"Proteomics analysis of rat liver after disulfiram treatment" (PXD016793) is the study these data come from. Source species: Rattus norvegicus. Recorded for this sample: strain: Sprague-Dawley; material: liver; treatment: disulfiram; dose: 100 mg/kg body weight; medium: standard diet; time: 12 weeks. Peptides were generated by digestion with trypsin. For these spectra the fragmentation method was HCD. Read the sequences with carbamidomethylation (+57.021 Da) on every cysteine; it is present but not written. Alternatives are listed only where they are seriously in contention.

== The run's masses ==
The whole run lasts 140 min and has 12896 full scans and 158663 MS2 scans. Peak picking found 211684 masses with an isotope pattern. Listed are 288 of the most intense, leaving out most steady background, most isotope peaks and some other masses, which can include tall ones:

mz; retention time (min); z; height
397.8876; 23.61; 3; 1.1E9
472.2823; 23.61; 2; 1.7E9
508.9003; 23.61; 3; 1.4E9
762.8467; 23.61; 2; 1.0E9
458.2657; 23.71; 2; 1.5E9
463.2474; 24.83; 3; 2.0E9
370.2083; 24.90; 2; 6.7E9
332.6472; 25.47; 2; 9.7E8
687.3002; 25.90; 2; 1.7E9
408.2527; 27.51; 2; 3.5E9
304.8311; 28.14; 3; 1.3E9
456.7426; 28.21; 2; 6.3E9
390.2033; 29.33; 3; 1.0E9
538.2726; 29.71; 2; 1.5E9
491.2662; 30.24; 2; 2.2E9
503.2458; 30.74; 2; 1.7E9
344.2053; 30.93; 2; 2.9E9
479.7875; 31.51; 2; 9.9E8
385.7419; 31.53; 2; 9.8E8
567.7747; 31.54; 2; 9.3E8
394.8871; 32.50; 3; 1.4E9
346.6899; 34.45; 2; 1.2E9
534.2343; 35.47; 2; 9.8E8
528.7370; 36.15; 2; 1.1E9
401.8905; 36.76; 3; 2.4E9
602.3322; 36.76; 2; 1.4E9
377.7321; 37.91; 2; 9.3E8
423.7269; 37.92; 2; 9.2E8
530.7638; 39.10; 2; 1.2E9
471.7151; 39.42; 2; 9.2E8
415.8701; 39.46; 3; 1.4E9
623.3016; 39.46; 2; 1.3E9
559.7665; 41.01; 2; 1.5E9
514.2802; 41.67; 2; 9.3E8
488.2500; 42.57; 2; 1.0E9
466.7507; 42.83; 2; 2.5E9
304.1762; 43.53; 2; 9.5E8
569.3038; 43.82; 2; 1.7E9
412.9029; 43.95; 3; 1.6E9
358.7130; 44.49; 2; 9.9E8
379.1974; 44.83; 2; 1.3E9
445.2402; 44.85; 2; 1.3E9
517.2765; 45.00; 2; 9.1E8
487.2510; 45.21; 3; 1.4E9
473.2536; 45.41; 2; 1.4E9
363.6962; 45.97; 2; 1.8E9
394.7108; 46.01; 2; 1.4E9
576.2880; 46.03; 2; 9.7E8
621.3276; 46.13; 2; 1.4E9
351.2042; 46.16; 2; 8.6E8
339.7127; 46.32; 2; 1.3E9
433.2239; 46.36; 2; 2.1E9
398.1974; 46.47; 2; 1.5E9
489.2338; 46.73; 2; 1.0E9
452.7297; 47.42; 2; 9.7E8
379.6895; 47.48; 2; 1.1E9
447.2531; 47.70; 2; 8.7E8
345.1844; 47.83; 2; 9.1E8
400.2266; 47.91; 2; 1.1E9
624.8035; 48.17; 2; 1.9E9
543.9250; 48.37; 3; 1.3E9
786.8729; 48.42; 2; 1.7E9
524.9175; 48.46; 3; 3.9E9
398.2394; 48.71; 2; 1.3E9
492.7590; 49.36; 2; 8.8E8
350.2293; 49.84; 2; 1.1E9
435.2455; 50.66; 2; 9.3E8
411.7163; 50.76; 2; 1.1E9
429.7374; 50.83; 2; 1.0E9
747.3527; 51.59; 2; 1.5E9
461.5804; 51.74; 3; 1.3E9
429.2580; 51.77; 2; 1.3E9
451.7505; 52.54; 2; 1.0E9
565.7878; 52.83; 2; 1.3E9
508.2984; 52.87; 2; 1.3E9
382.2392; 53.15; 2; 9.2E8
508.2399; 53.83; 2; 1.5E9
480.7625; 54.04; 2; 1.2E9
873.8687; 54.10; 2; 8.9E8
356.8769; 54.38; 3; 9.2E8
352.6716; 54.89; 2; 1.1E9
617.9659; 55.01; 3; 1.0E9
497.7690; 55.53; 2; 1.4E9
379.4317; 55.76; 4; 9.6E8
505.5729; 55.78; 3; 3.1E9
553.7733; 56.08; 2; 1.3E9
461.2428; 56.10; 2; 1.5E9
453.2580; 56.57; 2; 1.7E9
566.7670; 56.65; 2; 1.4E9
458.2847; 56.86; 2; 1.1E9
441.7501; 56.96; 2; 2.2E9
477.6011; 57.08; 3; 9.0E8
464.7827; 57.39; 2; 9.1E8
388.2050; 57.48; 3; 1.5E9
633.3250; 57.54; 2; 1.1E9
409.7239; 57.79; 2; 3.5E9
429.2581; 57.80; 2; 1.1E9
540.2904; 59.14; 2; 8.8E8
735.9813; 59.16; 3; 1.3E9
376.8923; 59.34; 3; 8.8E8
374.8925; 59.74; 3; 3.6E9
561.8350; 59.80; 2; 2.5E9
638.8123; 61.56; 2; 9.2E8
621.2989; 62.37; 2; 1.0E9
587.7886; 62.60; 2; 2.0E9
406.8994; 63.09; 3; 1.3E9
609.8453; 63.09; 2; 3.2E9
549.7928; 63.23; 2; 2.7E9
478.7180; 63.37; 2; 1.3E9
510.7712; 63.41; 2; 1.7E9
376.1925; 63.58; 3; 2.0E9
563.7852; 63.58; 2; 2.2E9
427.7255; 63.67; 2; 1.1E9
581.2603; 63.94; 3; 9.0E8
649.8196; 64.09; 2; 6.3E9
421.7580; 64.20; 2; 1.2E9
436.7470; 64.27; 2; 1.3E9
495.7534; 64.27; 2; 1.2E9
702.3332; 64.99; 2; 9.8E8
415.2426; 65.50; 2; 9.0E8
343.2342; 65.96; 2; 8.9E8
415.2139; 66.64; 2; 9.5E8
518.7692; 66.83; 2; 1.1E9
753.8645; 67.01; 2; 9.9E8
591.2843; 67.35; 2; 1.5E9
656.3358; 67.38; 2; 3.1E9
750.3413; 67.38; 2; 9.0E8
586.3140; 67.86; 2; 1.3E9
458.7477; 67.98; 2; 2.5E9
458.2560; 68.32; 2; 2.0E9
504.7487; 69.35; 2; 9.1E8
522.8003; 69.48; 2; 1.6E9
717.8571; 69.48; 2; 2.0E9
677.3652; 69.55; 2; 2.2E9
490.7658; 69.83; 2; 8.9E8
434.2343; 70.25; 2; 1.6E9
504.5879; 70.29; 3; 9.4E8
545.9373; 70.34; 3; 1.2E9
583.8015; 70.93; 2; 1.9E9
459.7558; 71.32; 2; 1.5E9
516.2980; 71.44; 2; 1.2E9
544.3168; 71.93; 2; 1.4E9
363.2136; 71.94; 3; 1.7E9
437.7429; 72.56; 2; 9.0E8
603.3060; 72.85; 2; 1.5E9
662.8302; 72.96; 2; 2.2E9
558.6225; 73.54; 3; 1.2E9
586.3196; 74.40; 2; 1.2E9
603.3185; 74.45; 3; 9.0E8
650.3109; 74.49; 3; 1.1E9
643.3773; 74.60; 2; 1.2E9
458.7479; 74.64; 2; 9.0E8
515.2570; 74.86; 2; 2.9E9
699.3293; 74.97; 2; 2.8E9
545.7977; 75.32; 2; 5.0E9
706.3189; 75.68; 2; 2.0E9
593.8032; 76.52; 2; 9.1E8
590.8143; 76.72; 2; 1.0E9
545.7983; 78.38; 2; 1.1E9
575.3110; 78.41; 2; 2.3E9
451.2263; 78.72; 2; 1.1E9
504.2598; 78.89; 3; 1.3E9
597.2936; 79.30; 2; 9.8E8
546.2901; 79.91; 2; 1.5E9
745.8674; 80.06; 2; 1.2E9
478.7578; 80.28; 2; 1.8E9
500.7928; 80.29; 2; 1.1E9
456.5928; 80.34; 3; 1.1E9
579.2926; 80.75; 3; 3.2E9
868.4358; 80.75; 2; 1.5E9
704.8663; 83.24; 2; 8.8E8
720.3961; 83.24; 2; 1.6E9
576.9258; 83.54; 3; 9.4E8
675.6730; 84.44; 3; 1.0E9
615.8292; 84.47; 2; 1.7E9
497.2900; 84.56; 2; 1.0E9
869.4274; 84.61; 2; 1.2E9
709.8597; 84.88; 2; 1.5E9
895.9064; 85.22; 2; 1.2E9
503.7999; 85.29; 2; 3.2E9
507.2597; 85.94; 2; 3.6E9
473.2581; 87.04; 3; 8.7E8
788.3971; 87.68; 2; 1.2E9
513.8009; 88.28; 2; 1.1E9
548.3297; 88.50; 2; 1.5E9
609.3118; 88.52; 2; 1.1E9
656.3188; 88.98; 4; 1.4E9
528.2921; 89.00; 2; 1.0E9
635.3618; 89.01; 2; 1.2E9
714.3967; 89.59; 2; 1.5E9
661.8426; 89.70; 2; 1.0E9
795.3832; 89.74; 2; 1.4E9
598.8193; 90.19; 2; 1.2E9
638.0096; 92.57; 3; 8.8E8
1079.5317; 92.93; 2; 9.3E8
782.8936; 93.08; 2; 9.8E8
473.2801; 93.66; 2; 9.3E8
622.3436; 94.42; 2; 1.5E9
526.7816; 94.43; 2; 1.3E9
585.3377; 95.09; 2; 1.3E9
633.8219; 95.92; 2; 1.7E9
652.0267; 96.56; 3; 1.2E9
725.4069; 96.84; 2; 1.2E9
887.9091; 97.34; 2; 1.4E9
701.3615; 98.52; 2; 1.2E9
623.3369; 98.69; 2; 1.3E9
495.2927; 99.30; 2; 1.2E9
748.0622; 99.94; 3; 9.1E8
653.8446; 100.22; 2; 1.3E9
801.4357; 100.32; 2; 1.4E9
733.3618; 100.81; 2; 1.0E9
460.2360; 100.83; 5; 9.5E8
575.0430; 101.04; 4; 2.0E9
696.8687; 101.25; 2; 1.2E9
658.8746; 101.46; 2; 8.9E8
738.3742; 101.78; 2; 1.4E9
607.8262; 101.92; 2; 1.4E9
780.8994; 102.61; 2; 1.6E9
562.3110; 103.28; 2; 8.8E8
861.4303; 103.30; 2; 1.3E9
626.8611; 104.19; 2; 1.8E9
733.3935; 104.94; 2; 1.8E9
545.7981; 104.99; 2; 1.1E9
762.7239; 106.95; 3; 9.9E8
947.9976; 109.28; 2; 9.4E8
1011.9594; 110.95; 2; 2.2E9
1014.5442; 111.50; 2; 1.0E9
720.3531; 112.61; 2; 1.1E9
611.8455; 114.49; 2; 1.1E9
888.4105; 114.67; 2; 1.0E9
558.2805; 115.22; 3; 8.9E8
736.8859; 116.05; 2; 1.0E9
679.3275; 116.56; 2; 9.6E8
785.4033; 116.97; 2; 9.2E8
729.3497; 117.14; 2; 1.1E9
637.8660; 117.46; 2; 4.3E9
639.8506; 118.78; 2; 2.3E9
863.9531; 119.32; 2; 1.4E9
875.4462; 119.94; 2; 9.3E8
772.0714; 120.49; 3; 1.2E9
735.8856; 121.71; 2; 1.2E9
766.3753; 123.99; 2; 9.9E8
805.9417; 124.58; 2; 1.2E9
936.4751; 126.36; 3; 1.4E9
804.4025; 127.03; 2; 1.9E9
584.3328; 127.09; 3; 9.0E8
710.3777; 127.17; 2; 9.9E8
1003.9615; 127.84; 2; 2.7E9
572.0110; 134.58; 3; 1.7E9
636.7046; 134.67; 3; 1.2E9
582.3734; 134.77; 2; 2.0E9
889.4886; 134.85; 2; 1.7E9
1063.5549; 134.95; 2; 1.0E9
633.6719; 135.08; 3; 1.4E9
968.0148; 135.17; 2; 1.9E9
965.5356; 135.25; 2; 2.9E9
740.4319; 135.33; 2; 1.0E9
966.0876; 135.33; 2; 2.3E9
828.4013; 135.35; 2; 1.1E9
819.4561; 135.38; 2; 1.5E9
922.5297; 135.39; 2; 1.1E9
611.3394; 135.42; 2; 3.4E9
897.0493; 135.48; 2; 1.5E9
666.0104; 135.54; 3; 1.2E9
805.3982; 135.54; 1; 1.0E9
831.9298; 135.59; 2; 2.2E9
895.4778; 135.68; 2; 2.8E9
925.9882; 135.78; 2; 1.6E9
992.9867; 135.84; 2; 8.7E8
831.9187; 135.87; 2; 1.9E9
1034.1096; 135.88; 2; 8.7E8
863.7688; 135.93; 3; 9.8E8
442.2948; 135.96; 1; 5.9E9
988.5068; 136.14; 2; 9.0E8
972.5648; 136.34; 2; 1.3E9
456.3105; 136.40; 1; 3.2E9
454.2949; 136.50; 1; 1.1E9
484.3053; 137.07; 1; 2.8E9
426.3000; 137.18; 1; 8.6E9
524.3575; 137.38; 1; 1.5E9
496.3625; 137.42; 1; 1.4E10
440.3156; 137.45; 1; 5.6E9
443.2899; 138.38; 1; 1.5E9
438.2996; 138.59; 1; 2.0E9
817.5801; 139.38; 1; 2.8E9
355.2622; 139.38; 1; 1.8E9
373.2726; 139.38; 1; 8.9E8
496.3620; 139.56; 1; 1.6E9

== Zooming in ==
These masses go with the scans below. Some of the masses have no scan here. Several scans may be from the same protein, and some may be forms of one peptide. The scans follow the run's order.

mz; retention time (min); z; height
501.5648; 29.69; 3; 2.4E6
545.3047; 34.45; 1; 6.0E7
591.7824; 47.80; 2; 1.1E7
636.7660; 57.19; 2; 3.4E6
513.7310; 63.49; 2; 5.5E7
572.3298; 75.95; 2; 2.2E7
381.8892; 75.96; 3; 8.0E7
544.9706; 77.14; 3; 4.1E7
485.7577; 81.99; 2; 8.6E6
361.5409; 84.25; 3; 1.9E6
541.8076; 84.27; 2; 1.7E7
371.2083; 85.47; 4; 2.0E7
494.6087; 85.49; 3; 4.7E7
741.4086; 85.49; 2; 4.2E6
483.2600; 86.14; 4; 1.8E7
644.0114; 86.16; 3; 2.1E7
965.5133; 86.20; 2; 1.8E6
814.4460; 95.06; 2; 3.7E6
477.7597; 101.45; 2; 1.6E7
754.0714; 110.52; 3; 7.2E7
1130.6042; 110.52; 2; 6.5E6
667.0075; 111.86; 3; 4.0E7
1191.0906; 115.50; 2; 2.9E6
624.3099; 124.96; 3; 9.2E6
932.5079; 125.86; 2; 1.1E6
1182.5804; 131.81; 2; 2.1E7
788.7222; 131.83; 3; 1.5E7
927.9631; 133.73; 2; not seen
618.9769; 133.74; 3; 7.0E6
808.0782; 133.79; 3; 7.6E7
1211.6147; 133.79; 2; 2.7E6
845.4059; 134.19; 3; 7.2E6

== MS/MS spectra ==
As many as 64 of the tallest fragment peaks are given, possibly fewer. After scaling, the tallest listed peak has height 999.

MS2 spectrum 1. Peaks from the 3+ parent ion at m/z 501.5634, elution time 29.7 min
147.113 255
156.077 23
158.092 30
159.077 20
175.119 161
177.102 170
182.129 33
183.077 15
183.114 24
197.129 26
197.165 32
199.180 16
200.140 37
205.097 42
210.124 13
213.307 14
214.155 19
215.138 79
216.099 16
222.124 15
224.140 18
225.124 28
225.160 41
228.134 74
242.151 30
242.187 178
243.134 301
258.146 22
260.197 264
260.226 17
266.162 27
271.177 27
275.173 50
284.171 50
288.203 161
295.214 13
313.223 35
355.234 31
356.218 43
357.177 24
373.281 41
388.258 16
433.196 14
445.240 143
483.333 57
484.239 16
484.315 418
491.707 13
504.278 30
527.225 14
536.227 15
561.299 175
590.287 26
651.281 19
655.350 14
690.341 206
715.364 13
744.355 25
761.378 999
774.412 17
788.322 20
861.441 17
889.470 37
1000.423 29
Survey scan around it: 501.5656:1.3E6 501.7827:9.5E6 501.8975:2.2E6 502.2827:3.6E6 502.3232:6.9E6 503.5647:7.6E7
Fragment ions:
- 147.113: y1 +K
- 284.171: y2 +H
- 651.281: y5 +HN[Deamidated]D
- 1000.423: y8 +PDH
- 536.227: y9++ +A
- 205.097: b2 +GF
- 266.162: y2-H2O
- 491.707: y8-H2O++
- 527.225: y9-H2O++
- 177.102: a2
Peptide call: GFQVAPDHHN[Deamidated]DHK
Certainty: 50%
Close rivals: other (confidence 50%)

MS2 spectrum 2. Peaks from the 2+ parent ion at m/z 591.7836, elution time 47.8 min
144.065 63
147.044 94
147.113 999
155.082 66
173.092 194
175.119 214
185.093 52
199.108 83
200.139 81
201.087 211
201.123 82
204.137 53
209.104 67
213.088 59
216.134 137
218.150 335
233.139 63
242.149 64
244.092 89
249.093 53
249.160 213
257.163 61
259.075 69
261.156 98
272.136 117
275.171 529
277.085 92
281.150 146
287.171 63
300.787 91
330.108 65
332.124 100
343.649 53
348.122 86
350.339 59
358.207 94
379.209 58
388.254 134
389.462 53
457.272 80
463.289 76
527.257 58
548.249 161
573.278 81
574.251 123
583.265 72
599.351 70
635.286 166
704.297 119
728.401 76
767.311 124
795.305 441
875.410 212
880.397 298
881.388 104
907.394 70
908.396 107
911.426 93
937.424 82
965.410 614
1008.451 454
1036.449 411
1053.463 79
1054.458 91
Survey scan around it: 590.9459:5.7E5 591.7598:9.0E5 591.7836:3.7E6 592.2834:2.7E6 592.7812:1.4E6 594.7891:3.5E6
Fragment ions:
- 147.113: y1 +K
- 218.150: y2 +A
- 275.171: y3 +G
- 388.254: y4 +L
- 911.426: y8
- 272.136: b2 +RD
- 548.249: b4 +FE
- 635.286: b5 +S
- 795.305: b6 +C
- 908.396: b7 +L
- 965.410: b8 +G
- 1036.449: b9 +A
- 200.139: y2-H2O
- 201.123: y2-NH3
- 1008.451: y9-H2O
- 767.311: a6
- 880.397: a7
- 937.424: a8
- 583.265: parent-NH3++
- 242.149: internal-LGA
Peptide call: RDFESCLGAK
Certainty: 99%

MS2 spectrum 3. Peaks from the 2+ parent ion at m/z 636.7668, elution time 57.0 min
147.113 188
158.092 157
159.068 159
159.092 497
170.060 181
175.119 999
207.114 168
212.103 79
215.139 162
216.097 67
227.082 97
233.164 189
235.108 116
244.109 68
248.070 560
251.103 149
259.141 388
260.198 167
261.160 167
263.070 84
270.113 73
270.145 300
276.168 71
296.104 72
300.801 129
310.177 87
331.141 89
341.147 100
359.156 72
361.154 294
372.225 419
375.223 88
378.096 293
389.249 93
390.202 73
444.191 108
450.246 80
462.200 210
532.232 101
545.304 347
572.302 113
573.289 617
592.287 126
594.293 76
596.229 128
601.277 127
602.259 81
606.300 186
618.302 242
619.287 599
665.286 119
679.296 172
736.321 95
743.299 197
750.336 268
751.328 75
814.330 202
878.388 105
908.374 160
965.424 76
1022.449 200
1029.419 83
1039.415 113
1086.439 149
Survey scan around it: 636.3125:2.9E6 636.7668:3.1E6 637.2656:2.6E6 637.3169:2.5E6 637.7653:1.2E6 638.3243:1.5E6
Fragment ions:
- 175.119: y1 +R
- 596.229: y4 +CNM[Oxidation]
- 743.299: y5 +F
- 814.330: y6 +A
- 1029.419: y8 +SQ
- 1086.439: y9 +G
- 244.109: b2 +WG
- 331.141: b3 +S
- 158.092: y1-NH3
- 532.232: y4-CH4SO
- 679.296: y5-CH4SO
- 750.336: y6-CH4SO
- 965.424: y8-CH4SO
- 1022.449: y9-CH4SO
- 159.092: W immonium
Peptide call: WGSQAFCNM[Oxidation]R
Certainty: 99%

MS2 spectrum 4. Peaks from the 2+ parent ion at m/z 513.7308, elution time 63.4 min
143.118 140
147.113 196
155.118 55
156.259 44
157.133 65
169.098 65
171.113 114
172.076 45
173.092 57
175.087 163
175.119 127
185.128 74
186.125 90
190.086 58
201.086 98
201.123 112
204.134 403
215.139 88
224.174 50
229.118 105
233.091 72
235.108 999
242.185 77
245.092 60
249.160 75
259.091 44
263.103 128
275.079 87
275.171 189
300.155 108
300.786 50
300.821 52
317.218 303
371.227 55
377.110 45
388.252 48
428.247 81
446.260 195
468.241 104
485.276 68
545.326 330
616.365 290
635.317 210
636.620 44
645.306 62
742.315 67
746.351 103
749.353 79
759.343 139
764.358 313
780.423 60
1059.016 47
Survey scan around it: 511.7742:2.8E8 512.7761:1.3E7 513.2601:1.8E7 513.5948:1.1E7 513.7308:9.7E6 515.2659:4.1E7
Against scan 2, this peptide measures about 156.11 Da lighter. Recurring here: scan 2's y1, y3 and y4.
Fragment ions:
- 147.113: y1 +K
- 275.171: y3 +GA
- 388.252: y4 +L
- 635.317: y6 +SC
- 764.358: y7 +E
- 263.103: b2 +DF
- 201.123: y2-NH3
- 371.227: y4-NH3
- 746.351: y7-H2O
- 245.092: b2-H2O
- 235.108: a2
- 377.110: internal-ESC
Peptide call: DFESCLGAK
Certainty: 99%
Likely co-fragmented peptide: KLENCNYAVELGK (3+), giving y2 204.134, b2 242.185, y3 317.218, y4 446.260, y5 545.326, y6 616.365, b6 759.343

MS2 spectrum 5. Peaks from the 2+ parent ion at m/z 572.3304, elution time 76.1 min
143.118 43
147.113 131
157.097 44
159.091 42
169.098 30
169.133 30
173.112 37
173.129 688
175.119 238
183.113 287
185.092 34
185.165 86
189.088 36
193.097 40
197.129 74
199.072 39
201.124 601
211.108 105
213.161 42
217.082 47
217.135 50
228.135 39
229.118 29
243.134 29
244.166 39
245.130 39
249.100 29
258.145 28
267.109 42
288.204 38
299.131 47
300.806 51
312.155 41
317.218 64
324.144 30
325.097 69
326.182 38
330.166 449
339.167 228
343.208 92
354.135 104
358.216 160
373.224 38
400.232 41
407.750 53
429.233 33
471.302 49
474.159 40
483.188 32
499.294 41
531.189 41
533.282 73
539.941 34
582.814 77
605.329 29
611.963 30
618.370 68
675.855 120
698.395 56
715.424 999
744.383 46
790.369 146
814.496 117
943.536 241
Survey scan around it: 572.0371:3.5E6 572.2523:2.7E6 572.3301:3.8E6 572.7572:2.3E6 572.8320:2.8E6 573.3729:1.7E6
Fragment ions:
- 175.119: y1 +R
- 343.208: y3 +PA
- 471.302: y4 +K
- 618.370: y5 +F
- 715.424: y6 +P
- 358.216: y6++
- 814.496: y7 +V
- 407.750: y7++
- 943.536: y8 +E
- 201.124: b2 +SI
- 330.166: b3 +E
- 429.233: b4 +V
- 326.182: y3-NH3
- 698.395: y6-NH3
- 183.113: b2-H2O
- 312.155: b3-H2O
- 173.129: a2
- 169.098: internal-PA
- 169.133: internal-VP-CO
- 197.129: internal-VP
- 211.108: internal-EV-H2O
- 217.135: internal-PF-CO
- 229.118: internal-EV
- 243.134: internal-IE
- 245.130: internal-PF
- 373.224: internal-PFK
Peptide call: SIEVPFKPAR
Certainty: 99%

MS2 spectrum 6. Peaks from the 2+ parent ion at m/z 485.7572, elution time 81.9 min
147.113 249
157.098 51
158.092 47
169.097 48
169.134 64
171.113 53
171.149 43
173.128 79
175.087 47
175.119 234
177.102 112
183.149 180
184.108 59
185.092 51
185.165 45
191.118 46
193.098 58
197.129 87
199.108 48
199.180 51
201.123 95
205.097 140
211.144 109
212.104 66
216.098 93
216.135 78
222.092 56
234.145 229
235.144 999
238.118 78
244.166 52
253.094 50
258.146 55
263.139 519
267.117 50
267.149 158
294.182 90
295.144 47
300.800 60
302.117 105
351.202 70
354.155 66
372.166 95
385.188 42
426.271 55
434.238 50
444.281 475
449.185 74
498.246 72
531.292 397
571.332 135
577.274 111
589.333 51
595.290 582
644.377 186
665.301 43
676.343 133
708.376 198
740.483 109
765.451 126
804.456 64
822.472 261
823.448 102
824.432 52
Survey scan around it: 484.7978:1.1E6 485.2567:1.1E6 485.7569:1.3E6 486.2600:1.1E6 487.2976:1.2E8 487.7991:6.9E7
Fragment ions:
- 147.113: y1 +K
- 294.182: y2 +F
- 595.290: y5 +PGM[Oxidation]
- 708.376: y6 +I
- 263.139: b2 +YV
- 434.238: y4-CH4SO
- 531.292: y5-CH4SO
- 644.377: y6-CH4SO
- 235.144: a2
- 302.117: internal-PGM[Oxidation]
- 449.185: internal-PGM[Oxidation]F
Peptide call: YVIPGM[Oxidation]FK
Certainty: 99%

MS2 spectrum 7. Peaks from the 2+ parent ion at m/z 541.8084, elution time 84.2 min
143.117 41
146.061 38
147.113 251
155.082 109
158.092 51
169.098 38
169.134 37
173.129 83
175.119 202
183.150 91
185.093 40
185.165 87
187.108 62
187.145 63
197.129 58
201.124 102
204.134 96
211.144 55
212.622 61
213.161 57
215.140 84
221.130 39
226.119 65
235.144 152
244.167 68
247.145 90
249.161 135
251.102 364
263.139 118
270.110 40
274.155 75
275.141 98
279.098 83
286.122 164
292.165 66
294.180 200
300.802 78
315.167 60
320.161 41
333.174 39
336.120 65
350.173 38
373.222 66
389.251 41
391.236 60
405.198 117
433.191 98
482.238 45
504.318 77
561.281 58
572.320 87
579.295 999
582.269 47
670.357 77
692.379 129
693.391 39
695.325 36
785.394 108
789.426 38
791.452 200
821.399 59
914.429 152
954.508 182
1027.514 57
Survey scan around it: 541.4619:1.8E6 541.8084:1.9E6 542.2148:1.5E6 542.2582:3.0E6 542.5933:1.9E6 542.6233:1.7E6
Fragment ions:
- 147.113: y1 +K
- 294.180: y2 +F
- 482.238: y4 +GM
- 579.295: y5 +P
- 692.379: y6 +I
- 791.452: y7 +V
- 954.508: y8 +Y
- 292.165: b2 +KY
- 391.236: b3 +V
- 504.318: b4 +I
- 789.426: b7 +PGM
- 274.155: b2-H2O
- 275.141: b2-NH3
- 373.222: b3-H2O
- 286.122: internal-PGM
- 433.191: internal-PGMF
Peptide call: KYVIPGMFK
Certainty: 99%
Likely co-fragmented peptide: DYGVYLEDSGHTLR (3+), giving y1 175.119, b2 279.098, b3 336.120, y3 389.251, y7 785.394, y8 914.429, y9 1027.514

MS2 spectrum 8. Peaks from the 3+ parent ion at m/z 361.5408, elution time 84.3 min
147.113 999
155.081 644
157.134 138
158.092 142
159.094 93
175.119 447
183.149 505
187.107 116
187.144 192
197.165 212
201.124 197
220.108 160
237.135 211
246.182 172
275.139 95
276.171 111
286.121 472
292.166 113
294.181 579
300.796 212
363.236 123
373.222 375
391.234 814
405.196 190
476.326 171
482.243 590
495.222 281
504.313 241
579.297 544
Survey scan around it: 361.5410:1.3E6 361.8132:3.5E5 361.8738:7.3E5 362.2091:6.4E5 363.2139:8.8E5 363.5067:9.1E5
The same neutral mass as scan 7, in a different charge state and at about the same time. Shared peaks include scan 7's b2, b3, b4, y1, y2, y4 and y5.
Fragment ions:
- 147.113: y1 +K
- 294.181: y2 +F
- 482.243: y4 +GM
- 579.297: y5 +P
- 292.166: b2 +KY
- 391.234: b3 +V
- 504.313: b4 +I
- 276.171: y2-H2O
- 275.139: b2-NH3
- 373.222: b3-H2O
- 363.236: a3
- 476.326: a4
- 155.081: internal-PG
- 286.121: internal-PGM
Peptide call: KYVIPGMFK
Certainty: 99%

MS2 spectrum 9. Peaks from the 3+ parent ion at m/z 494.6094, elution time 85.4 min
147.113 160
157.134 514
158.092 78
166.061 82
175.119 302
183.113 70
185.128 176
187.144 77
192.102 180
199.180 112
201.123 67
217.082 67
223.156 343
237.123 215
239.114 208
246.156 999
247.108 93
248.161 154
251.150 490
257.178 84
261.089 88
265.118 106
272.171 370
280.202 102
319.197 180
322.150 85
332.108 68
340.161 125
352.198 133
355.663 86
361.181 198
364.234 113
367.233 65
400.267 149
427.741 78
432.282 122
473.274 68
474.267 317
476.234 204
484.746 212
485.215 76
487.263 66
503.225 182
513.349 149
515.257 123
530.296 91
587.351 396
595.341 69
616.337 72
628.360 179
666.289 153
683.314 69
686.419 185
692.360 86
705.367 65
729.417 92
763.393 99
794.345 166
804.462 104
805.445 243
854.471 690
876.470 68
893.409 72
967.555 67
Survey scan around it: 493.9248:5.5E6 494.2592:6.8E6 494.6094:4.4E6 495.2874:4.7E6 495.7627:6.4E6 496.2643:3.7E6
Fragment ions:
- 175.119: y1 +R
- 272.171: y2 +P
- 400.267: y3 +K
- 513.349: y4 +L
- 257.178: y4++
- 854.471: y7 +PED
- 427.741: y7++
- 967.555: y8 +I
- 265.118: b2 +YT
- 515.257: b4 +IH
- 158.092: y1-NH3
- 247.108: b2-H2O
- 476.234: b8-H2O++
- 237.123: a2
- 487.263: a4
- 352.198: internal-TIH
- 364.234: internal-IHI
Peptide call: YTIHIPEDLKPR
Certainty: 99%
Likely co-fragmented peptide: THTYYQVLIDAR (3+), giving b2 239.114, y2 246.156, b3 340.161, y3 361.181, y4 474.267, b4 503.225, y5 587.351, b5 666.289, y6 686.419, b6 794.345, b7 893.409

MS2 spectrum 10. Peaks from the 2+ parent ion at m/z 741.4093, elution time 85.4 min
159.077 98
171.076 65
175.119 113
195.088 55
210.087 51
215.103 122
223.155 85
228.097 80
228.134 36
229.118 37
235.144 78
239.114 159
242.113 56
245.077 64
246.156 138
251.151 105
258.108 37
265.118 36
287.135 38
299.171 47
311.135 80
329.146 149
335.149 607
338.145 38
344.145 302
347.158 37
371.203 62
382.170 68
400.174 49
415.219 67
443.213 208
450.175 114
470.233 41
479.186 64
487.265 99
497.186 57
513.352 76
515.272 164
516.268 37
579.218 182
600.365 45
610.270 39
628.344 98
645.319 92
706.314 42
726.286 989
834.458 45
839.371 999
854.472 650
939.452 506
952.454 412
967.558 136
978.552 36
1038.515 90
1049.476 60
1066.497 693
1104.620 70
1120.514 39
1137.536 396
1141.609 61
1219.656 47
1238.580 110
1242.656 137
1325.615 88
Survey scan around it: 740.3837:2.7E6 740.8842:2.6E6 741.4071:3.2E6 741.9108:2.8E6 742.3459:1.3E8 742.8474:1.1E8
Same neutral mass as scan 9, in a different charge state and at about the same time. Shared peaks include that scan's b2, y1, y4, y7 and y8.
Fragment ions:
- 175.119: y1 +R
- 513.352: y4 +LKP
- 854.472: y7 +PED
- 967.558: y8 +I
- 1104.620: y9 +H
- 265.118: b2 +YT
- 628.344: b5 +IHI
Peptide call: YTIHIPEDLKPR
Certainty: 90%
Likely co-fragmented peptide: ASSTANLIFEDCR (2+), giving b2 159.077, y2 335.149, b4 347.158, y3 450.175, y4 579.218, b7 645.319, y5 726.286, y6 839.371, y7 952.454, y8 1066.497, y9 1137.536, y10 1238.580, y11 1325.615

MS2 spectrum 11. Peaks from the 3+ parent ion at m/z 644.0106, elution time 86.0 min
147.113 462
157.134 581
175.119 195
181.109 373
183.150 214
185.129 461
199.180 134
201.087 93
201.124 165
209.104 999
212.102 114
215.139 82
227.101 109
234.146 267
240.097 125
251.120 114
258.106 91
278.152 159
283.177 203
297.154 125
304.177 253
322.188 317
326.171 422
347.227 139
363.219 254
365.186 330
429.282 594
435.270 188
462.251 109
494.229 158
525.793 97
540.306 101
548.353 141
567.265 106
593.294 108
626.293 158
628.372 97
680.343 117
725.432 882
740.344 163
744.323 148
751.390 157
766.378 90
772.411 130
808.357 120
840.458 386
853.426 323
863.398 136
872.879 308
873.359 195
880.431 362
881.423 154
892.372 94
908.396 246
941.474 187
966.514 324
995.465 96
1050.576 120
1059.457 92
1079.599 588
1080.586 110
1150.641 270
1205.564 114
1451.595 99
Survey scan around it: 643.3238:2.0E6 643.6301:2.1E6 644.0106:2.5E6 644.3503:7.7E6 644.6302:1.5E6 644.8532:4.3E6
Fragment ions:
- 147.113: y1 +K
- 429.282: y4 +PGK
- 628.372: y6 +AQ
- 725.432: y7 +P
- 363.219: y7++
- 840.458: y8 +D
- 1050.576: y10 +PL
- 525.793: y10++
- 212.102: b2 +NP
- 567.265: b5 +FAH
- 680.343: b6 +L
- 751.390: b7 +A
- 880.431: b8 +E
- 540.306: y5-NH3
- 863.398: b8-NH3
- 283.177: internal-PGK
- 297.154: internal-PAQ
- 326.171: internal-PLD
Peptide call: NPFAHLAEPLDPAQPGKK
Certainty: 99%
Likely co-fragmented peptide: HALIIYDDLSK (2+), giving b2 209.104, y2 234.146, b3 322.188, y3 347.227, b4 435.270, b5 548.353, y6 740.344, y7 853.426, b8 941.474, y8 966.514, y9 1079.599, y10 1150.641

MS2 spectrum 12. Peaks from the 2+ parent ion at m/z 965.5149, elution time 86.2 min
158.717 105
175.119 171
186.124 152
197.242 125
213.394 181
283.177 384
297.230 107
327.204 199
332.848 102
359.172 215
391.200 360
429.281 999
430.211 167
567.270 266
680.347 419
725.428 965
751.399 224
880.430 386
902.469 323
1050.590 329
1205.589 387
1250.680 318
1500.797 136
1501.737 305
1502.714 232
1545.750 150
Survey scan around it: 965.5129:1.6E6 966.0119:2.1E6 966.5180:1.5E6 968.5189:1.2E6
Same neutral mass as scan 11, in a different charge state and at about the same time. The peaks in common include scan 11's b5, b6, b7, b8, y4, y7 and y10.
Fragment ions:
- 429.281: y4
- 725.428: y7 +PAQ
- 1050.590: y10 +PLD
- 1250.680: y12 +AE
- 1500.797: y14 +HL
- 359.172: b3 +NPF
- 430.211: b4 +A
- 567.270: b5 +H
- 680.347: b6 +L
- 751.399: b7 +A
- 880.430: b8 +E
- 1205.589: b11 +PLD
- 1501.737: b14 +PAQ
- 186.124: internal-GK
- 283.177: internal-PGK
Peptide call: NPFAHLAEPLDPAQPGKK
Certainty: 90%

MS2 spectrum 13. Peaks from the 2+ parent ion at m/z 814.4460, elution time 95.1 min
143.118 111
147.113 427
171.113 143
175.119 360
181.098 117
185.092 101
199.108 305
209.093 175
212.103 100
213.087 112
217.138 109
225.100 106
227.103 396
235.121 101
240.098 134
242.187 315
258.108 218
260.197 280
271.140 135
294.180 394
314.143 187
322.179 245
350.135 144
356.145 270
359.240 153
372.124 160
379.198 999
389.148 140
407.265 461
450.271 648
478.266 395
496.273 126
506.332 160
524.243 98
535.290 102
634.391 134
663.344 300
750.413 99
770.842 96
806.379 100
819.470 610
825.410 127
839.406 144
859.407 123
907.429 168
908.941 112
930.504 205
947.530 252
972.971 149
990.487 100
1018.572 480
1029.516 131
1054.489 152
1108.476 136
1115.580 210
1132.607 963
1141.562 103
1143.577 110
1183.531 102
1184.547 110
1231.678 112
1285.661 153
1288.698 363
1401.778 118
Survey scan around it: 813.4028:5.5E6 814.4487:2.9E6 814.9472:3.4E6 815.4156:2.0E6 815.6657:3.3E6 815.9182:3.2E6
Fragment ions:
- 147.113: y1 +K
- 260.197: y2 +L
- 407.265: y3 +F
- 506.332: y4 +V
- 634.391: y5 +Q
- 819.470: y7 +GQ
- 947.530: y8 +Q
- 1018.572: y9 +A
- 1132.607: y10 +N
- 1231.678: y11 +V
- 1288.698: y12 +G
- 1401.778: y13 +L
- 227.103: b2 +EP
- 496.273: b5 +LGV
- 242.187: y2-H2O
- 930.504: y8-NH3
- 1115.580: y10-NH3
- 209.093: b2-H2O
- 322.179: b3-H2O
- 379.198: b4-H2O
- 478.266: b5-H2O
- 663.344: b7-H2O
- 199.108: a2
- 143.118: internal-LG-CO
- 171.113: internal-LG
- 271.140: internal-GVN
- 314.143: internal-NAQ
Peptide call: EPLGVNAQGQQVFLK
Certainty: 99%

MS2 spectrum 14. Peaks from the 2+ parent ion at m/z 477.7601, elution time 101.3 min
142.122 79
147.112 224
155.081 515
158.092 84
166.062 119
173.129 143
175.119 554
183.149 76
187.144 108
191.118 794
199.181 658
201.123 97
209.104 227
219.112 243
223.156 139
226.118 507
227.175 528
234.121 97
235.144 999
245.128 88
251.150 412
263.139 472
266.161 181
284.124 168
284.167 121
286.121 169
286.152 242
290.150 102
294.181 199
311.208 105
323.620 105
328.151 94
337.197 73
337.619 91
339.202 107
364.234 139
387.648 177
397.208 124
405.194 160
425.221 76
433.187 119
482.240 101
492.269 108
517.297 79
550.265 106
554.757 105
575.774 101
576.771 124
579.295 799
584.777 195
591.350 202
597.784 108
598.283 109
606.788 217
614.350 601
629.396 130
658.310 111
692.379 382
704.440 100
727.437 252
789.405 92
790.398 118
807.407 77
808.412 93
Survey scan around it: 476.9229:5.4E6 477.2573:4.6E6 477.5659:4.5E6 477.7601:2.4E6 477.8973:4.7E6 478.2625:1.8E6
Compared with scan 6, this peptide measures about 15.99 Da lighter. Shared peaks include that scan's b2, y1 and y2. Moved by the same mass: that scan's y5 to 579.295, y6 to 692.379.
Fragment ions:
- 147.112: y1 +K
- 294.181: y2 +F
- 425.221: y3 +M
- 482.240: y4 +G
- 579.295: y5 +P
- 290.150: y5++
- 692.379: y6 +I
- 263.139: b2 +YV
- 808.412: b7
- 245.128: b2-H2O
- 790.398: b7-H2O
- 235.144: a2
- 286.121: internal-PGM
- 433.187: internal-PGMF
Peptide call: YVIPGMFK
Certainty: 99%

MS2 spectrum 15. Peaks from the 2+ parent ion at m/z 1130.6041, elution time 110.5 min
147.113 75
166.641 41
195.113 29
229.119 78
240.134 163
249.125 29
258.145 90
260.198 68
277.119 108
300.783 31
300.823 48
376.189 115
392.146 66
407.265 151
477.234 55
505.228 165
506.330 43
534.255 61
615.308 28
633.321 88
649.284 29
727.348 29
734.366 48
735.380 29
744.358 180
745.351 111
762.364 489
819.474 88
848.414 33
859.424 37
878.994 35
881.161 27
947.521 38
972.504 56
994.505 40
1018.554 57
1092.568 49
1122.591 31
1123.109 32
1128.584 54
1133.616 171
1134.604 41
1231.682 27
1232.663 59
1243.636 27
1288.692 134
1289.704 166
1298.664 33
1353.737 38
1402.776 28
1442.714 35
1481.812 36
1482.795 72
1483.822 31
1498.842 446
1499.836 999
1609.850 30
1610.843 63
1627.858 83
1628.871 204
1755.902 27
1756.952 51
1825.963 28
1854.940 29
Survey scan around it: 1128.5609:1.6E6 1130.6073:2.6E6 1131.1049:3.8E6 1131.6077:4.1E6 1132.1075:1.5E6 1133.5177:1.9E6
Relative to scan 13, this peptide measures about 632.32 Da heavier. Shared peaks include scan 13's y2, y3, y4, y7, y8, y9, y11 and y12. Shifted by that mass: scan 13's b2 to 859.424 (b7 here), b5 to 1128.584 (b10 here).
Fragment ions:
- 147.113: y1 +K
- 260.198: y2 +L
- 407.265: y3 +F
- 506.330: y4 +V
- 819.474: y7 +GQQ
- 947.521: y8 +Q
- 1018.554: y9 +A
- 1231.682: y11 +VN
- 1288.692: y12 +G
- 1498.842: y14 +PL
- 1627.858: y15 +E
- 229.119: b2 +ID
- 376.189: b3 +F
- 505.228: b4 +E
- 633.321: b5 +K
- 762.364: b6 +E
- 859.424: b7 +P
- 972.504: b8 +L
- 1128.584: b10 +GV
- 1481.812: y14-NH3
- 1609.850: y15-H2O
- 1610.843: y15-NH3
- 615.308: b5-H2O
- 744.358: b6-H2O
- 745.351: b6-NH3
- 477.234: a4
- 240.134: internal-EK-H2O
- 249.125: internal-FE-CO
- 258.145: internal-EK
- 277.119: internal-FE
- 392.146: internal-DFE
- 534.255: internal-FEKE
- 1289.704: y12 M+1
Peptide call: IDFEKEPLGVNAQGQQVFLK
Certainty: 99%

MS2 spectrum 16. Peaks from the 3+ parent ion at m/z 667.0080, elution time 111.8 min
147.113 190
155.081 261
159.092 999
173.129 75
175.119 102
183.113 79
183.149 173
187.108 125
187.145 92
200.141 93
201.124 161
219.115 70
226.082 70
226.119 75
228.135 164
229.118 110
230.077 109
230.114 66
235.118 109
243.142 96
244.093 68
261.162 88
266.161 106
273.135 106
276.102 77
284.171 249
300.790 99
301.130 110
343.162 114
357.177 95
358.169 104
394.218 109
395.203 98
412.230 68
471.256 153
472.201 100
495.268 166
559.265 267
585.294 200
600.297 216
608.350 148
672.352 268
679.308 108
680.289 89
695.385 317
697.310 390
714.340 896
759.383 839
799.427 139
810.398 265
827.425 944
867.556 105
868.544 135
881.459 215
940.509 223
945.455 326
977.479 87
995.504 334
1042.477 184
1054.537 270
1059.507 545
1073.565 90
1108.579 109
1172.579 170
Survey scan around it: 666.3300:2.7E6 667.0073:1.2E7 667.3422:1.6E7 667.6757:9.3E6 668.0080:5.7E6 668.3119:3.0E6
Fragment ions:
- 147.113: y1 +K
- 284.171: y2 +H
- 412.230: y3 +Q
- 559.265: y4 +M[Oxidation]
- 672.352: y5 +I
- 759.383: y6 +S
- 945.455: y7 +W
- 1059.507: y8 +N
- 1172.579: y9 +L
- 243.142: b2 +KN
- 358.169: b3 +D
- 471.256: b4 +I
- 600.297: b5 +E
- 714.340: b6 +N
- 827.425: b7 +I
- 940.509: b8 +L
- 266.161: y2-H2O
- 394.218: y3-H2O
- 395.203: y3-NH3
- 495.268: y4-CH4SO
- 608.350: y5-CH4SO
- 695.385: y6-CH4SO
- 881.459: y7-CH4SO
- 995.504: y8-CH4SO
- 1042.477: y8-NH3
- 226.119: b2-NH3
- 697.310: b6-NH3
- 810.398: b7-NH3
- 799.427: a7
- 173.129: internal-SI-CO
- 183.113: internal-SI-H2O
- 200.141: internal-NI-CO
- 201.124: internal-SI
- 226.082: internal-EN-H2O
- 228.135: internal-NI
- 229.118: internal-DI
- 230.077: internal-ND
- 244.093: internal-EN
- 273.135: internal-NW-CO
- 276.102: internal-M[Oxidation]Q
- 301.130: internal-NW
- 343.162: internal-NDI
- 357.177: internal-IEN
- 472.201: internal-NDIE
- 159.092: W immonium
Peptide call: KNDIENILNWSIM[Oxidation]QHK
Certainty: 99%

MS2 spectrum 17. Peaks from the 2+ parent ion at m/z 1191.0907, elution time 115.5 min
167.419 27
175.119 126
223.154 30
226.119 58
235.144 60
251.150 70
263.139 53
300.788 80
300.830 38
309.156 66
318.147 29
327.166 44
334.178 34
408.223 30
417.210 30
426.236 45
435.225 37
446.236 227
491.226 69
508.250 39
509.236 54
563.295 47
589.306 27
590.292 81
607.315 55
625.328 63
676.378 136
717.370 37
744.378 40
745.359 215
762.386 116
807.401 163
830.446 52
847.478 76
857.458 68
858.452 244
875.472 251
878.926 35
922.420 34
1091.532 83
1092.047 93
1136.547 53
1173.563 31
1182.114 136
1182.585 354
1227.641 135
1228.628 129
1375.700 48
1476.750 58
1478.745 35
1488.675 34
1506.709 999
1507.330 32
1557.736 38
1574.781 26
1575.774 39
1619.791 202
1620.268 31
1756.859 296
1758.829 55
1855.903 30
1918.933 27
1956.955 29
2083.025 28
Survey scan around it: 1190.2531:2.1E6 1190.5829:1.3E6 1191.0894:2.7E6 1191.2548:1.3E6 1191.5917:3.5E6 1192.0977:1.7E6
Fragment ions:
- 175.119: y1 +R
- 446.236: y4 +AAE
- 807.401: y7 +VFD
- 922.420: y8 +D
- 1136.547: y10 +TL
- 1506.709: y14
- 1619.791: y15 +L
- 1756.859: y16 +H
- 878.926: y16++
- 1855.903: y17 +V
- 1956.955: y18 +T
- 1091.532: y20++ +PQ
- 625.328: b6
- 762.386: b7 +H
- 875.472: b8 +L
- 1574.781: b15
- 1488.675: y14-H2O
- 508.250: b5-H2O
- 509.236: b5-NH3
- 607.315: b6-H2O
- 744.378: b7-H2O
- 745.359: b7-NH3
- 857.458: b8-H2O
- 858.452: b8-NH3
- 1557.736: b15-NH3
- 1918.933: b18-NH3
- 847.478: a8
- 1182.585: parent-NH3++
- 223.154: internal-HL-CO
- 226.119: internal-PQ
- 251.150: internal-HL
- 309.156: internal-PQT-H2O
- 327.166: internal-PQT
- 426.236: internal-PQTV
- 563.295: internal-PQTVH
- 676.378: internal-PQTVHL
- 1575.774: b15 M+1
Peptide call: QAPQTVHLPSGETLDVFDAAER
Certainty: 99%

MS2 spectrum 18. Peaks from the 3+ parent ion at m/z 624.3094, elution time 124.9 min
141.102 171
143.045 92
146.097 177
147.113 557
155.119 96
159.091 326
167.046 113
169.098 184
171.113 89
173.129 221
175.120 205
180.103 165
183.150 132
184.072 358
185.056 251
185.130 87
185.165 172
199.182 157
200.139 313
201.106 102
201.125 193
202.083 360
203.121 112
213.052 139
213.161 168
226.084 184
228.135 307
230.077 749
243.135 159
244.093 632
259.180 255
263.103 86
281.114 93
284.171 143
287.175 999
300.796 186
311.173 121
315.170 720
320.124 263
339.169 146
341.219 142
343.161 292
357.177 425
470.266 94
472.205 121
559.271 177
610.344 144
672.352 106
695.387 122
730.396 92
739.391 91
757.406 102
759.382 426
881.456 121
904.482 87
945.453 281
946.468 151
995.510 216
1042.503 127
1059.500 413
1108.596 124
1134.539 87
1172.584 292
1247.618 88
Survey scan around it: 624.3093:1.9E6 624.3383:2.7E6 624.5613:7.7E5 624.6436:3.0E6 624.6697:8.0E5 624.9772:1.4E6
Relative to scan 16, the neutral mass is about 128.10 Da lighter. Shared peaks include that scan's y1, y2, y4, y5, y6, y7, y8 and y9. Moved by the same mass: scan 16's b3 to 230.077 (b2 here), b4 to 343.161 (b3 here), b5 to 472.205 (b4 here).
Fragment ions:
- 147.113: y1 +K
- 284.171: y2 +H
- 559.271: y4 +M[Oxidation]Q
- 672.352: y5 +I
- 759.382: y6 +S
- 945.453: y7 +W
- 1059.500: y8 +N
- 1172.584: y9 +L
- 230.077: b2 +ND
- 343.161: b3 +I
- 472.205: b4 +E
- 695.387: y6-CH4SO
- 881.456: y7-CH4SO
- 995.510: y8-CH4SO
- 1108.596: y9-CH4SO
- 213.052: b2-NH3
- 202.083: a2
- 315.170: a3
- 339.169: internal-IEN-H2O
- 341.219: internal-NIL
- 357.177: internal-IEN
- 159.091: W immonium
Peptide call: NDIENILNWSIM[Oxidation]QHK
Certainty: 99%

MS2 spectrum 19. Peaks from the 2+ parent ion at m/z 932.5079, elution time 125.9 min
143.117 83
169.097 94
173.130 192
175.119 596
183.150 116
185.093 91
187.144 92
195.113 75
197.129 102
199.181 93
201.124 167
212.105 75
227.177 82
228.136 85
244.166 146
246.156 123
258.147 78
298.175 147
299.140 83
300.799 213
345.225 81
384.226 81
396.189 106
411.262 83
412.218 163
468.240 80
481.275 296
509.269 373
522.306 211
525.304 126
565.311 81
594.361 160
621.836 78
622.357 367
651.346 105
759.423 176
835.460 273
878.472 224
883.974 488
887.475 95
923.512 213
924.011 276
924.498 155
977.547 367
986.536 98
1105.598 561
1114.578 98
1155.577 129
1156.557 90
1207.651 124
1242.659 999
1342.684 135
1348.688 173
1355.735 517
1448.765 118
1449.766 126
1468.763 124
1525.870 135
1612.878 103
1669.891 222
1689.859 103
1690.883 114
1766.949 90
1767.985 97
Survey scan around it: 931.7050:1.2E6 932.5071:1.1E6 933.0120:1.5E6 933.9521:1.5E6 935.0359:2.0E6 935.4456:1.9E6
Fragment ions:
- 175.119: y1 +R
- 246.156: y2 +A
- 522.306: y4 +YL
- 651.346: y5 +E
- 878.472: y7 +NL
- 977.547: y8 +V
- 1105.598: y9 +Q
- 1242.659: y10 +H
- 621.836: y10++
- 1355.735: y11 +I
- 1525.870: y13 +GI
- 1612.878: y14 +S
- 1669.891: y15 +G
- 835.460: y15++
- 1766.949: y16 +P
- 883.974: y16++
- 195.113: b2 +PP
- 396.189: b5 +GSG
- 509.269: b6 +I
- 622.357: b7 +I
- 759.423: b8 +H
- 887.475: b9 +Q
- 986.536: b10 +V
- 481.275: a6
- 594.361: a7
- 923.512: parent-H2O++
- 924.011: parent-NH3++
- 199.181: internal-II-CO
- 227.177: internal-II
- 228.136: internal-QV
- 258.147: internal-SGI
- 412.218: internal-PGSGI
- 525.304: internal-PGSGII
Peptide call: PPGSGIIHQVNLEYLAR
Certainty: 99%

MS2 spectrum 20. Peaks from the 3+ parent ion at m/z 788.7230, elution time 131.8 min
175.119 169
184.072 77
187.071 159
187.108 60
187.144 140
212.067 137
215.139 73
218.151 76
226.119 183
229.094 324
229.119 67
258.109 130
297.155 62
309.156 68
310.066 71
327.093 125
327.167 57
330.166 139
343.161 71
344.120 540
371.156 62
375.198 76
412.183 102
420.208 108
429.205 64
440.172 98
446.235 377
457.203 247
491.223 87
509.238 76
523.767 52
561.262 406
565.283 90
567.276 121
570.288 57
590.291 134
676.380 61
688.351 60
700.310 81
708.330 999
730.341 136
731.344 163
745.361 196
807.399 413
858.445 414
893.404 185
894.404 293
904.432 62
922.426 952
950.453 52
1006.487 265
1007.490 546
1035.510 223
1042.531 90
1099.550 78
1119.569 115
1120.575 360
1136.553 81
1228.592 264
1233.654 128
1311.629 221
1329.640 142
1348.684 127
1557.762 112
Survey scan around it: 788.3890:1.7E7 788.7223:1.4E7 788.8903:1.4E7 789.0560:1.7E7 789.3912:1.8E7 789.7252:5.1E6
Compared with scan 17, the neutral mass is about 17.02 Da lighter. The peaks in common include scan 17's y1, y4, y7, y8 and y10. Shifted by that mass: that scan's b7 to 745.361, b8 to 858.445, b15 to 1557.762.
Fragment ions:
- 175.119: y1 +R
- 375.198: y3 +AE
- 446.235: y4 +A
- 561.262: y5 +D
- 708.330: y6 +F
- 807.399: y7 +V
- 922.426: y8 +D
- 1035.510: y9 +L
- 1136.553: y10 +T
- 509.238: b5
- 745.361: b7 +VH
- 858.445: b8 +L
- 1042.531: b10 +PS
- 1099.550: b11 +G
- 1228.592: b12 +E
- 1329.640: b13 +T
- 1557.762: b15 +LD
- 429.205: y4-NH3
- 491.223: b5-H2O
- 590.291: b6-H2O
- 1311.629: b13-H2O
- 187.071: internal-GE
- 187.144: internal-TL-CO
- 215.139: internal-TL
- 226.119: internal-PQ
- 229.119: internal-LD
- 258.109: internal-DAA
- 297.155: internal-APQ
- 309.156: internal-PQT-H2O
- 327.167: internal-PQT
- 330.166: internal-TLD
- 371.156: internal-PSGE
- 676.380: internal-PQTVHL
Peptide call: [Gln->pyro-Glu]-QAPQTVHLPSGETLDVFDAAER
Certainty: 99%
Likely co-fragmented peptide: NNDLILYYFSDAK (2+), giving y2 218.151, b2 229.094, b3 344.120, y4 420.208, b4 457.203, y5 567.276, b5 570.288, y6 730.341, y7 893.404, y8 1006.487, y9 1119.569

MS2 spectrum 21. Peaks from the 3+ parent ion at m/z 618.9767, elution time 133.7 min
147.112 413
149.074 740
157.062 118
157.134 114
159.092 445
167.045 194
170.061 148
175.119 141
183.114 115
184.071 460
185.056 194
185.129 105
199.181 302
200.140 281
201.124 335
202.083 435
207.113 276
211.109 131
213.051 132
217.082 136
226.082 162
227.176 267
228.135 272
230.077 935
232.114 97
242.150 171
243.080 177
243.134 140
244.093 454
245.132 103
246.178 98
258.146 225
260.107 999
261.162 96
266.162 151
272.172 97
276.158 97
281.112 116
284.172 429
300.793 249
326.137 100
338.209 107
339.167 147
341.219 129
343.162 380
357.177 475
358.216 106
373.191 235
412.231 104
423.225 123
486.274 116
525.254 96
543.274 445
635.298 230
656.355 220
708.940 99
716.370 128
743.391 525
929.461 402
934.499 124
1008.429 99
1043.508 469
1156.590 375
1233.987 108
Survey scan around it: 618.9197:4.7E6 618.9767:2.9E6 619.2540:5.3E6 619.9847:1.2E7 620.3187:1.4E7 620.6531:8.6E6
Against scan 18, the neutral mass is about 16.00 Da lighter. The peaks in common include scan 18's b2, b3, y1 and y2. Shifted by that mass: scan 18's y4 to 543.274, y5 to 656.355, y6 to 743.391, y7 to 929.461, y8 to 1043.508.
Fragment ions:
- 147.112: y1 +K
- 284.172: y2 +H
- 412.231: y3 +Q
- 543.274: y4 +M
- 656.355: y5 +I
- 743.391: y6 +S
- 929.461: y7 +W
- 1043.508: y8 +N
- 1156.590: y9 +L
- 230.077: b2 +ND
- 343.162: b3 +I
- 266.162: y2-H2O
- 213.051: b2-NH3
- 326.137: b3-NH3
- 202.083: a2
- 339.167: internal-IEN-H2O
- 341.219: internal-NIL
- 357.177: internal-IEN
- 373.191: internal-IMQ
- 159.092: W immonium
Peptide call: NDIENILNWSIMQHK
Certainty: 99%

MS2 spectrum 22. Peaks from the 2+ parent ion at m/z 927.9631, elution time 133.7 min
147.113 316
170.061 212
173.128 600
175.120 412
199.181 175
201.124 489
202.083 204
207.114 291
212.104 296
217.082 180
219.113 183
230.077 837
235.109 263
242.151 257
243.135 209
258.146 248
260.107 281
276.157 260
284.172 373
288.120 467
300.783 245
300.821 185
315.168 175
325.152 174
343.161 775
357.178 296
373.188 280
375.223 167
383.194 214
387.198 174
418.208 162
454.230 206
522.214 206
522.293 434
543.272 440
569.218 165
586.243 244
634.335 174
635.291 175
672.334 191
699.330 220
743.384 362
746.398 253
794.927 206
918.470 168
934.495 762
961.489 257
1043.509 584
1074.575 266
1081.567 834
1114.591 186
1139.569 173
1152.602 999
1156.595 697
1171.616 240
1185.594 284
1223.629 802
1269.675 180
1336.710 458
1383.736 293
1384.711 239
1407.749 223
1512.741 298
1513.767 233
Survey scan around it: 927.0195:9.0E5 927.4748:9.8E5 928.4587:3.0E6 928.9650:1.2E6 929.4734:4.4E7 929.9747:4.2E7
The same neutral mass as scan 21, in a different charge state and at about the same time. Recurring here: scan 21's b2, b3, y1, y2, y4, y6, y8 and y9.
Fragment ions:
- 147.113: y1 +K
- 284.172: y2 +H
- 543.272: y4 +MQ
- 743.384: y6 +SI
- 1043.509: y8 +NW
- 1156.595: y9 +L
- 1269.675: y10 +I
- 1383.736: y11 +N
- 1512.741: y12 +E
- 230.077: b2 +ND
- 343.161: b3 +I
- 586.243: b5 +EN
- 699.330: b6 +I
- 1139.569: y9-NH3
- 325.152: b3-H2O
- 569.218: b5-NH3
- 202.083: a2
- 315.168: a3
- 357.178: internal-IEN
- 373.188: internal-IMQ
Peptide call: NDIENILNWSIMQHK
Certainty: 99%

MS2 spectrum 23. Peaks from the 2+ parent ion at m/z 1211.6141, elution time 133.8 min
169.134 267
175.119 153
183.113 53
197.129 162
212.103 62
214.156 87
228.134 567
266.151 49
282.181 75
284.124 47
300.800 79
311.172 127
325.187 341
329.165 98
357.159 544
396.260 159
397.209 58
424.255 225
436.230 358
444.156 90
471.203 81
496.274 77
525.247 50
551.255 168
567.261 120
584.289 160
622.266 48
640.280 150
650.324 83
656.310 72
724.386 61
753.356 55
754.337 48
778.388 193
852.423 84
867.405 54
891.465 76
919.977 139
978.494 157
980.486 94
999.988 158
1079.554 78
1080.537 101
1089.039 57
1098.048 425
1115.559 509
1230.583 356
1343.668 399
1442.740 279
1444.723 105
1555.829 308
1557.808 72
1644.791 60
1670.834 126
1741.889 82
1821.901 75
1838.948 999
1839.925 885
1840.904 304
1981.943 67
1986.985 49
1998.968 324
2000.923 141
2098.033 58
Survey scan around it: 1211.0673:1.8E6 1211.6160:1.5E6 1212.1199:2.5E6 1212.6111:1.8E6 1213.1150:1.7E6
Fragment ions:
- 175.119: y1 +R
- 436.230: y3 +FN
- 551.255: y4 +D
- 650.324: y5 +V
- 778.388: y6 +Q
- 891.465: y7 +I
- 978.494: y8 +S
- 1115.559: y9 +H
- 1230.583: y10 +D
- 1343.668: y11 +I
- 1442.740: y12 +V
- 1555.829: y13 +L
- 1670.834: y14 +D
- 1741.889: y15 +A
- 1838.948: y16 +P
- 919.977: y16++
- 1998.968: y17 +C
- 999.988: y17++
- 2098.033: y18 +V
- 1098.048: y19++ +P
- 228.134: b2 +IN
- 325.187: b3 +P
- 424.255: b4 +V
- 584.289: b5 +C
- 867.405: b8 +PAD
- 980.486: b9 +L
- 1079.554: b10 +V
- 1444.723: b13 +IDH
- 1986.985: b18
- 1821.901: y16-NH3
- 1981.943: y17-NH3
- 1089.039: y19-H2O++
- 567.261: b5-NH3
- 396.260: a4
- 169.134: internal-PV-CO
- 197.129: internal-PV
- 212.103: internal-NP
- 284.124: internal-PAD
- 311.172: internal-NPV
- 357.159: internal-PVC
- 397.209: internal-PADL
- 444.156: internal-CPAD
- 471.203: internal-NPVC
- 496.274: internal-PADLV
- 525.247: internal-PVCPA
- 640.280: internal-PVCPAD
Peptide call: INPVCPADLVIDHSIQVDFNR
Certainty: 99%

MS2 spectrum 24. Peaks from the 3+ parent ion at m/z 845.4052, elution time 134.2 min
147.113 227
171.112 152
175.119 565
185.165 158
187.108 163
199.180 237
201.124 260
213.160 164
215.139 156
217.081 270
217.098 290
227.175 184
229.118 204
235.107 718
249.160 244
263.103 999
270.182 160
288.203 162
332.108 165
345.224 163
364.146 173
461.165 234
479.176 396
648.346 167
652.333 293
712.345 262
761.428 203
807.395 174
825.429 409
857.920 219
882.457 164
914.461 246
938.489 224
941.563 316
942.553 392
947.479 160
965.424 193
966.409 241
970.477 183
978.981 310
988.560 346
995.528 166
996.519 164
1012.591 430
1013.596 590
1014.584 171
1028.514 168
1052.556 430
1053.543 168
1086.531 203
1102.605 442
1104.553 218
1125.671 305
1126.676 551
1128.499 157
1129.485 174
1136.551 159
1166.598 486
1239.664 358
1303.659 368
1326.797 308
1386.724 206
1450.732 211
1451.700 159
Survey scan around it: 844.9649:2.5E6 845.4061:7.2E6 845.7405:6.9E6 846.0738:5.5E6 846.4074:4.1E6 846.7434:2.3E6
Fragment ions:
- 175.119: y1 +R
- 288.203: y2 +I
- 712.345: y5 +NYM[Oxidation]
- 825.429: y6 +L
- 995.528: y8 +GI
- 1052.556: y9 +G
- 1166.598: y10 +N
- 1303.659: y11 +H
- 652.333: y11++
- 1450.732: y12 +F
- 807.395: y13++ +Y
- 857.920: y14++ +T
- 914.461: y15++ +L
- 978.981: y16++ +E
- 1028.514: y17++ +V
- 1136.551: y19++ +TD
- 263.103: b2 +FD
- 364.146: b3 +T
- 479.176: b4 +D
- 648.346: y5-CH4SO
- 761.428: y6-CH4SO
- 988.560: y9-CH4SO
- 1102.605: y10-CH4SO
- 1239.664: y11-CH4SO
- 1386.724: y12-CH4SO
- 970.477: y16-NH3++
- 996.519: y17-CH4SO++
- 1104.553: y19-CH4SO++
- 461.165: b4-H2O
- 235.107: a2
- 171.112: internal-GI
- 199.180: internal-IL-CO
- 201.124: internal-VE-CO
- 215.139: internal-LT
- 217.081: internal-DT
- 227.175: internal-IL
- 229.118: internal-VE
- 332.108: internal-DTD
Peptide call: FDTDVELTYFHNGGILNYM[Oxidation]IR
Certainty: 99%

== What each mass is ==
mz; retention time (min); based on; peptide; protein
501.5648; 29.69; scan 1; GFQVAPDHHN[Deamidated]DHK (uncertain); Aco1, if the peptide is right
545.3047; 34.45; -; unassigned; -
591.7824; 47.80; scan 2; RDFESCLGAK; a variant or close relative of Aco1
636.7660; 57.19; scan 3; WGSQAFCNM[Oxidation]R; Aco1
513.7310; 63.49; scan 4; DFESCLGAK; Aco1
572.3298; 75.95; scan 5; SIEVPFKPAR; Aco1
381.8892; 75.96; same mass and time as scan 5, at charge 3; SIEVPFKPAR; Aco1
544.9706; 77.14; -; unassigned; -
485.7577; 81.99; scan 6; YVIPGM[Oxidation]FK; Aco1
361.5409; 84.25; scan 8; KYVIPGMFK; Aco1
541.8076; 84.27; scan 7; KYVIPGMFK; Aco1
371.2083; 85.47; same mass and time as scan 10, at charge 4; YTIHIPEDLKPR; a variant or close relative of Aco1
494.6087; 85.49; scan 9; YTIHIPEDLKPR; a variant or close relative of Aco1
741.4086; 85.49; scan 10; YTIHIPEDLKPR; a variant or close relative of Aco1
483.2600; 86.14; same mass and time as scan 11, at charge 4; NPFAHLAEPLDPAQPGKK; Aco1
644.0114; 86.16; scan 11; NPFAHLAEPLDPAQPGKK; Aco1
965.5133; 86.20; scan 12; NPFAHLAEPLDPAQPGKK; Aco1
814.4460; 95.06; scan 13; EPLGVNAQGQQVFLK; Aco1
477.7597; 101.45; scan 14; YVIPGMFK; Aco1
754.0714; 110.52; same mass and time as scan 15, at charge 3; IDFEKEPLGVNAQGQQVFLK; Aco1
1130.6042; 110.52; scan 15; IDFEKEPLGVNAQGQQVFLK; Aco1
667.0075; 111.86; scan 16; KNDIENILNWSIM[Oxidation]QHK; Aco1
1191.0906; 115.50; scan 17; QAPQTVHLPSGETLDVFDAAER; Aco1
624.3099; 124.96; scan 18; NDIENILNWSIM[Oxidation]QHK; Aco1
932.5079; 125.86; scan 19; PPGSGIIHQVNLEYLAR; Aco1
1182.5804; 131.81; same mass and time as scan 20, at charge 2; [Gln->pyro-Glu]-QAPQTVHLPSGETLDVFDAAER; Aco1
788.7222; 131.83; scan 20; [Gln->pyro-Glu]-QAPQTVHLPSGETLDVFDAAER; Aco1
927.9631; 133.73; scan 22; NDIENILNWSIMQHK; Aco1
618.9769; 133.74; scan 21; NDIENILNWSIMQHK; Aco1
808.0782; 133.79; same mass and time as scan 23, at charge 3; INPVCPADLVIDHSIQVDFNR; a variant or close relative of Aco1
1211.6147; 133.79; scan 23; INPVCPADLVIDHSIQVDFNR; a variant or close relative of Aco1
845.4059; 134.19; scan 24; FDTDVELTYFHNGGILNYM[Oxidation]IR; Aco1

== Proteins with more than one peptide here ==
- Scans 2, 3, 4, 5, 6, 7, 8, 9, 10, 11, 12, 13, 14, 15, 16, 17, 18, 19, 20, 21, 22, 23 and 24: 16 peptides of Cytoplasmic aconitate hydratase (Aco1, Q63270) or of its close relatives. Scan 1 may belong here too.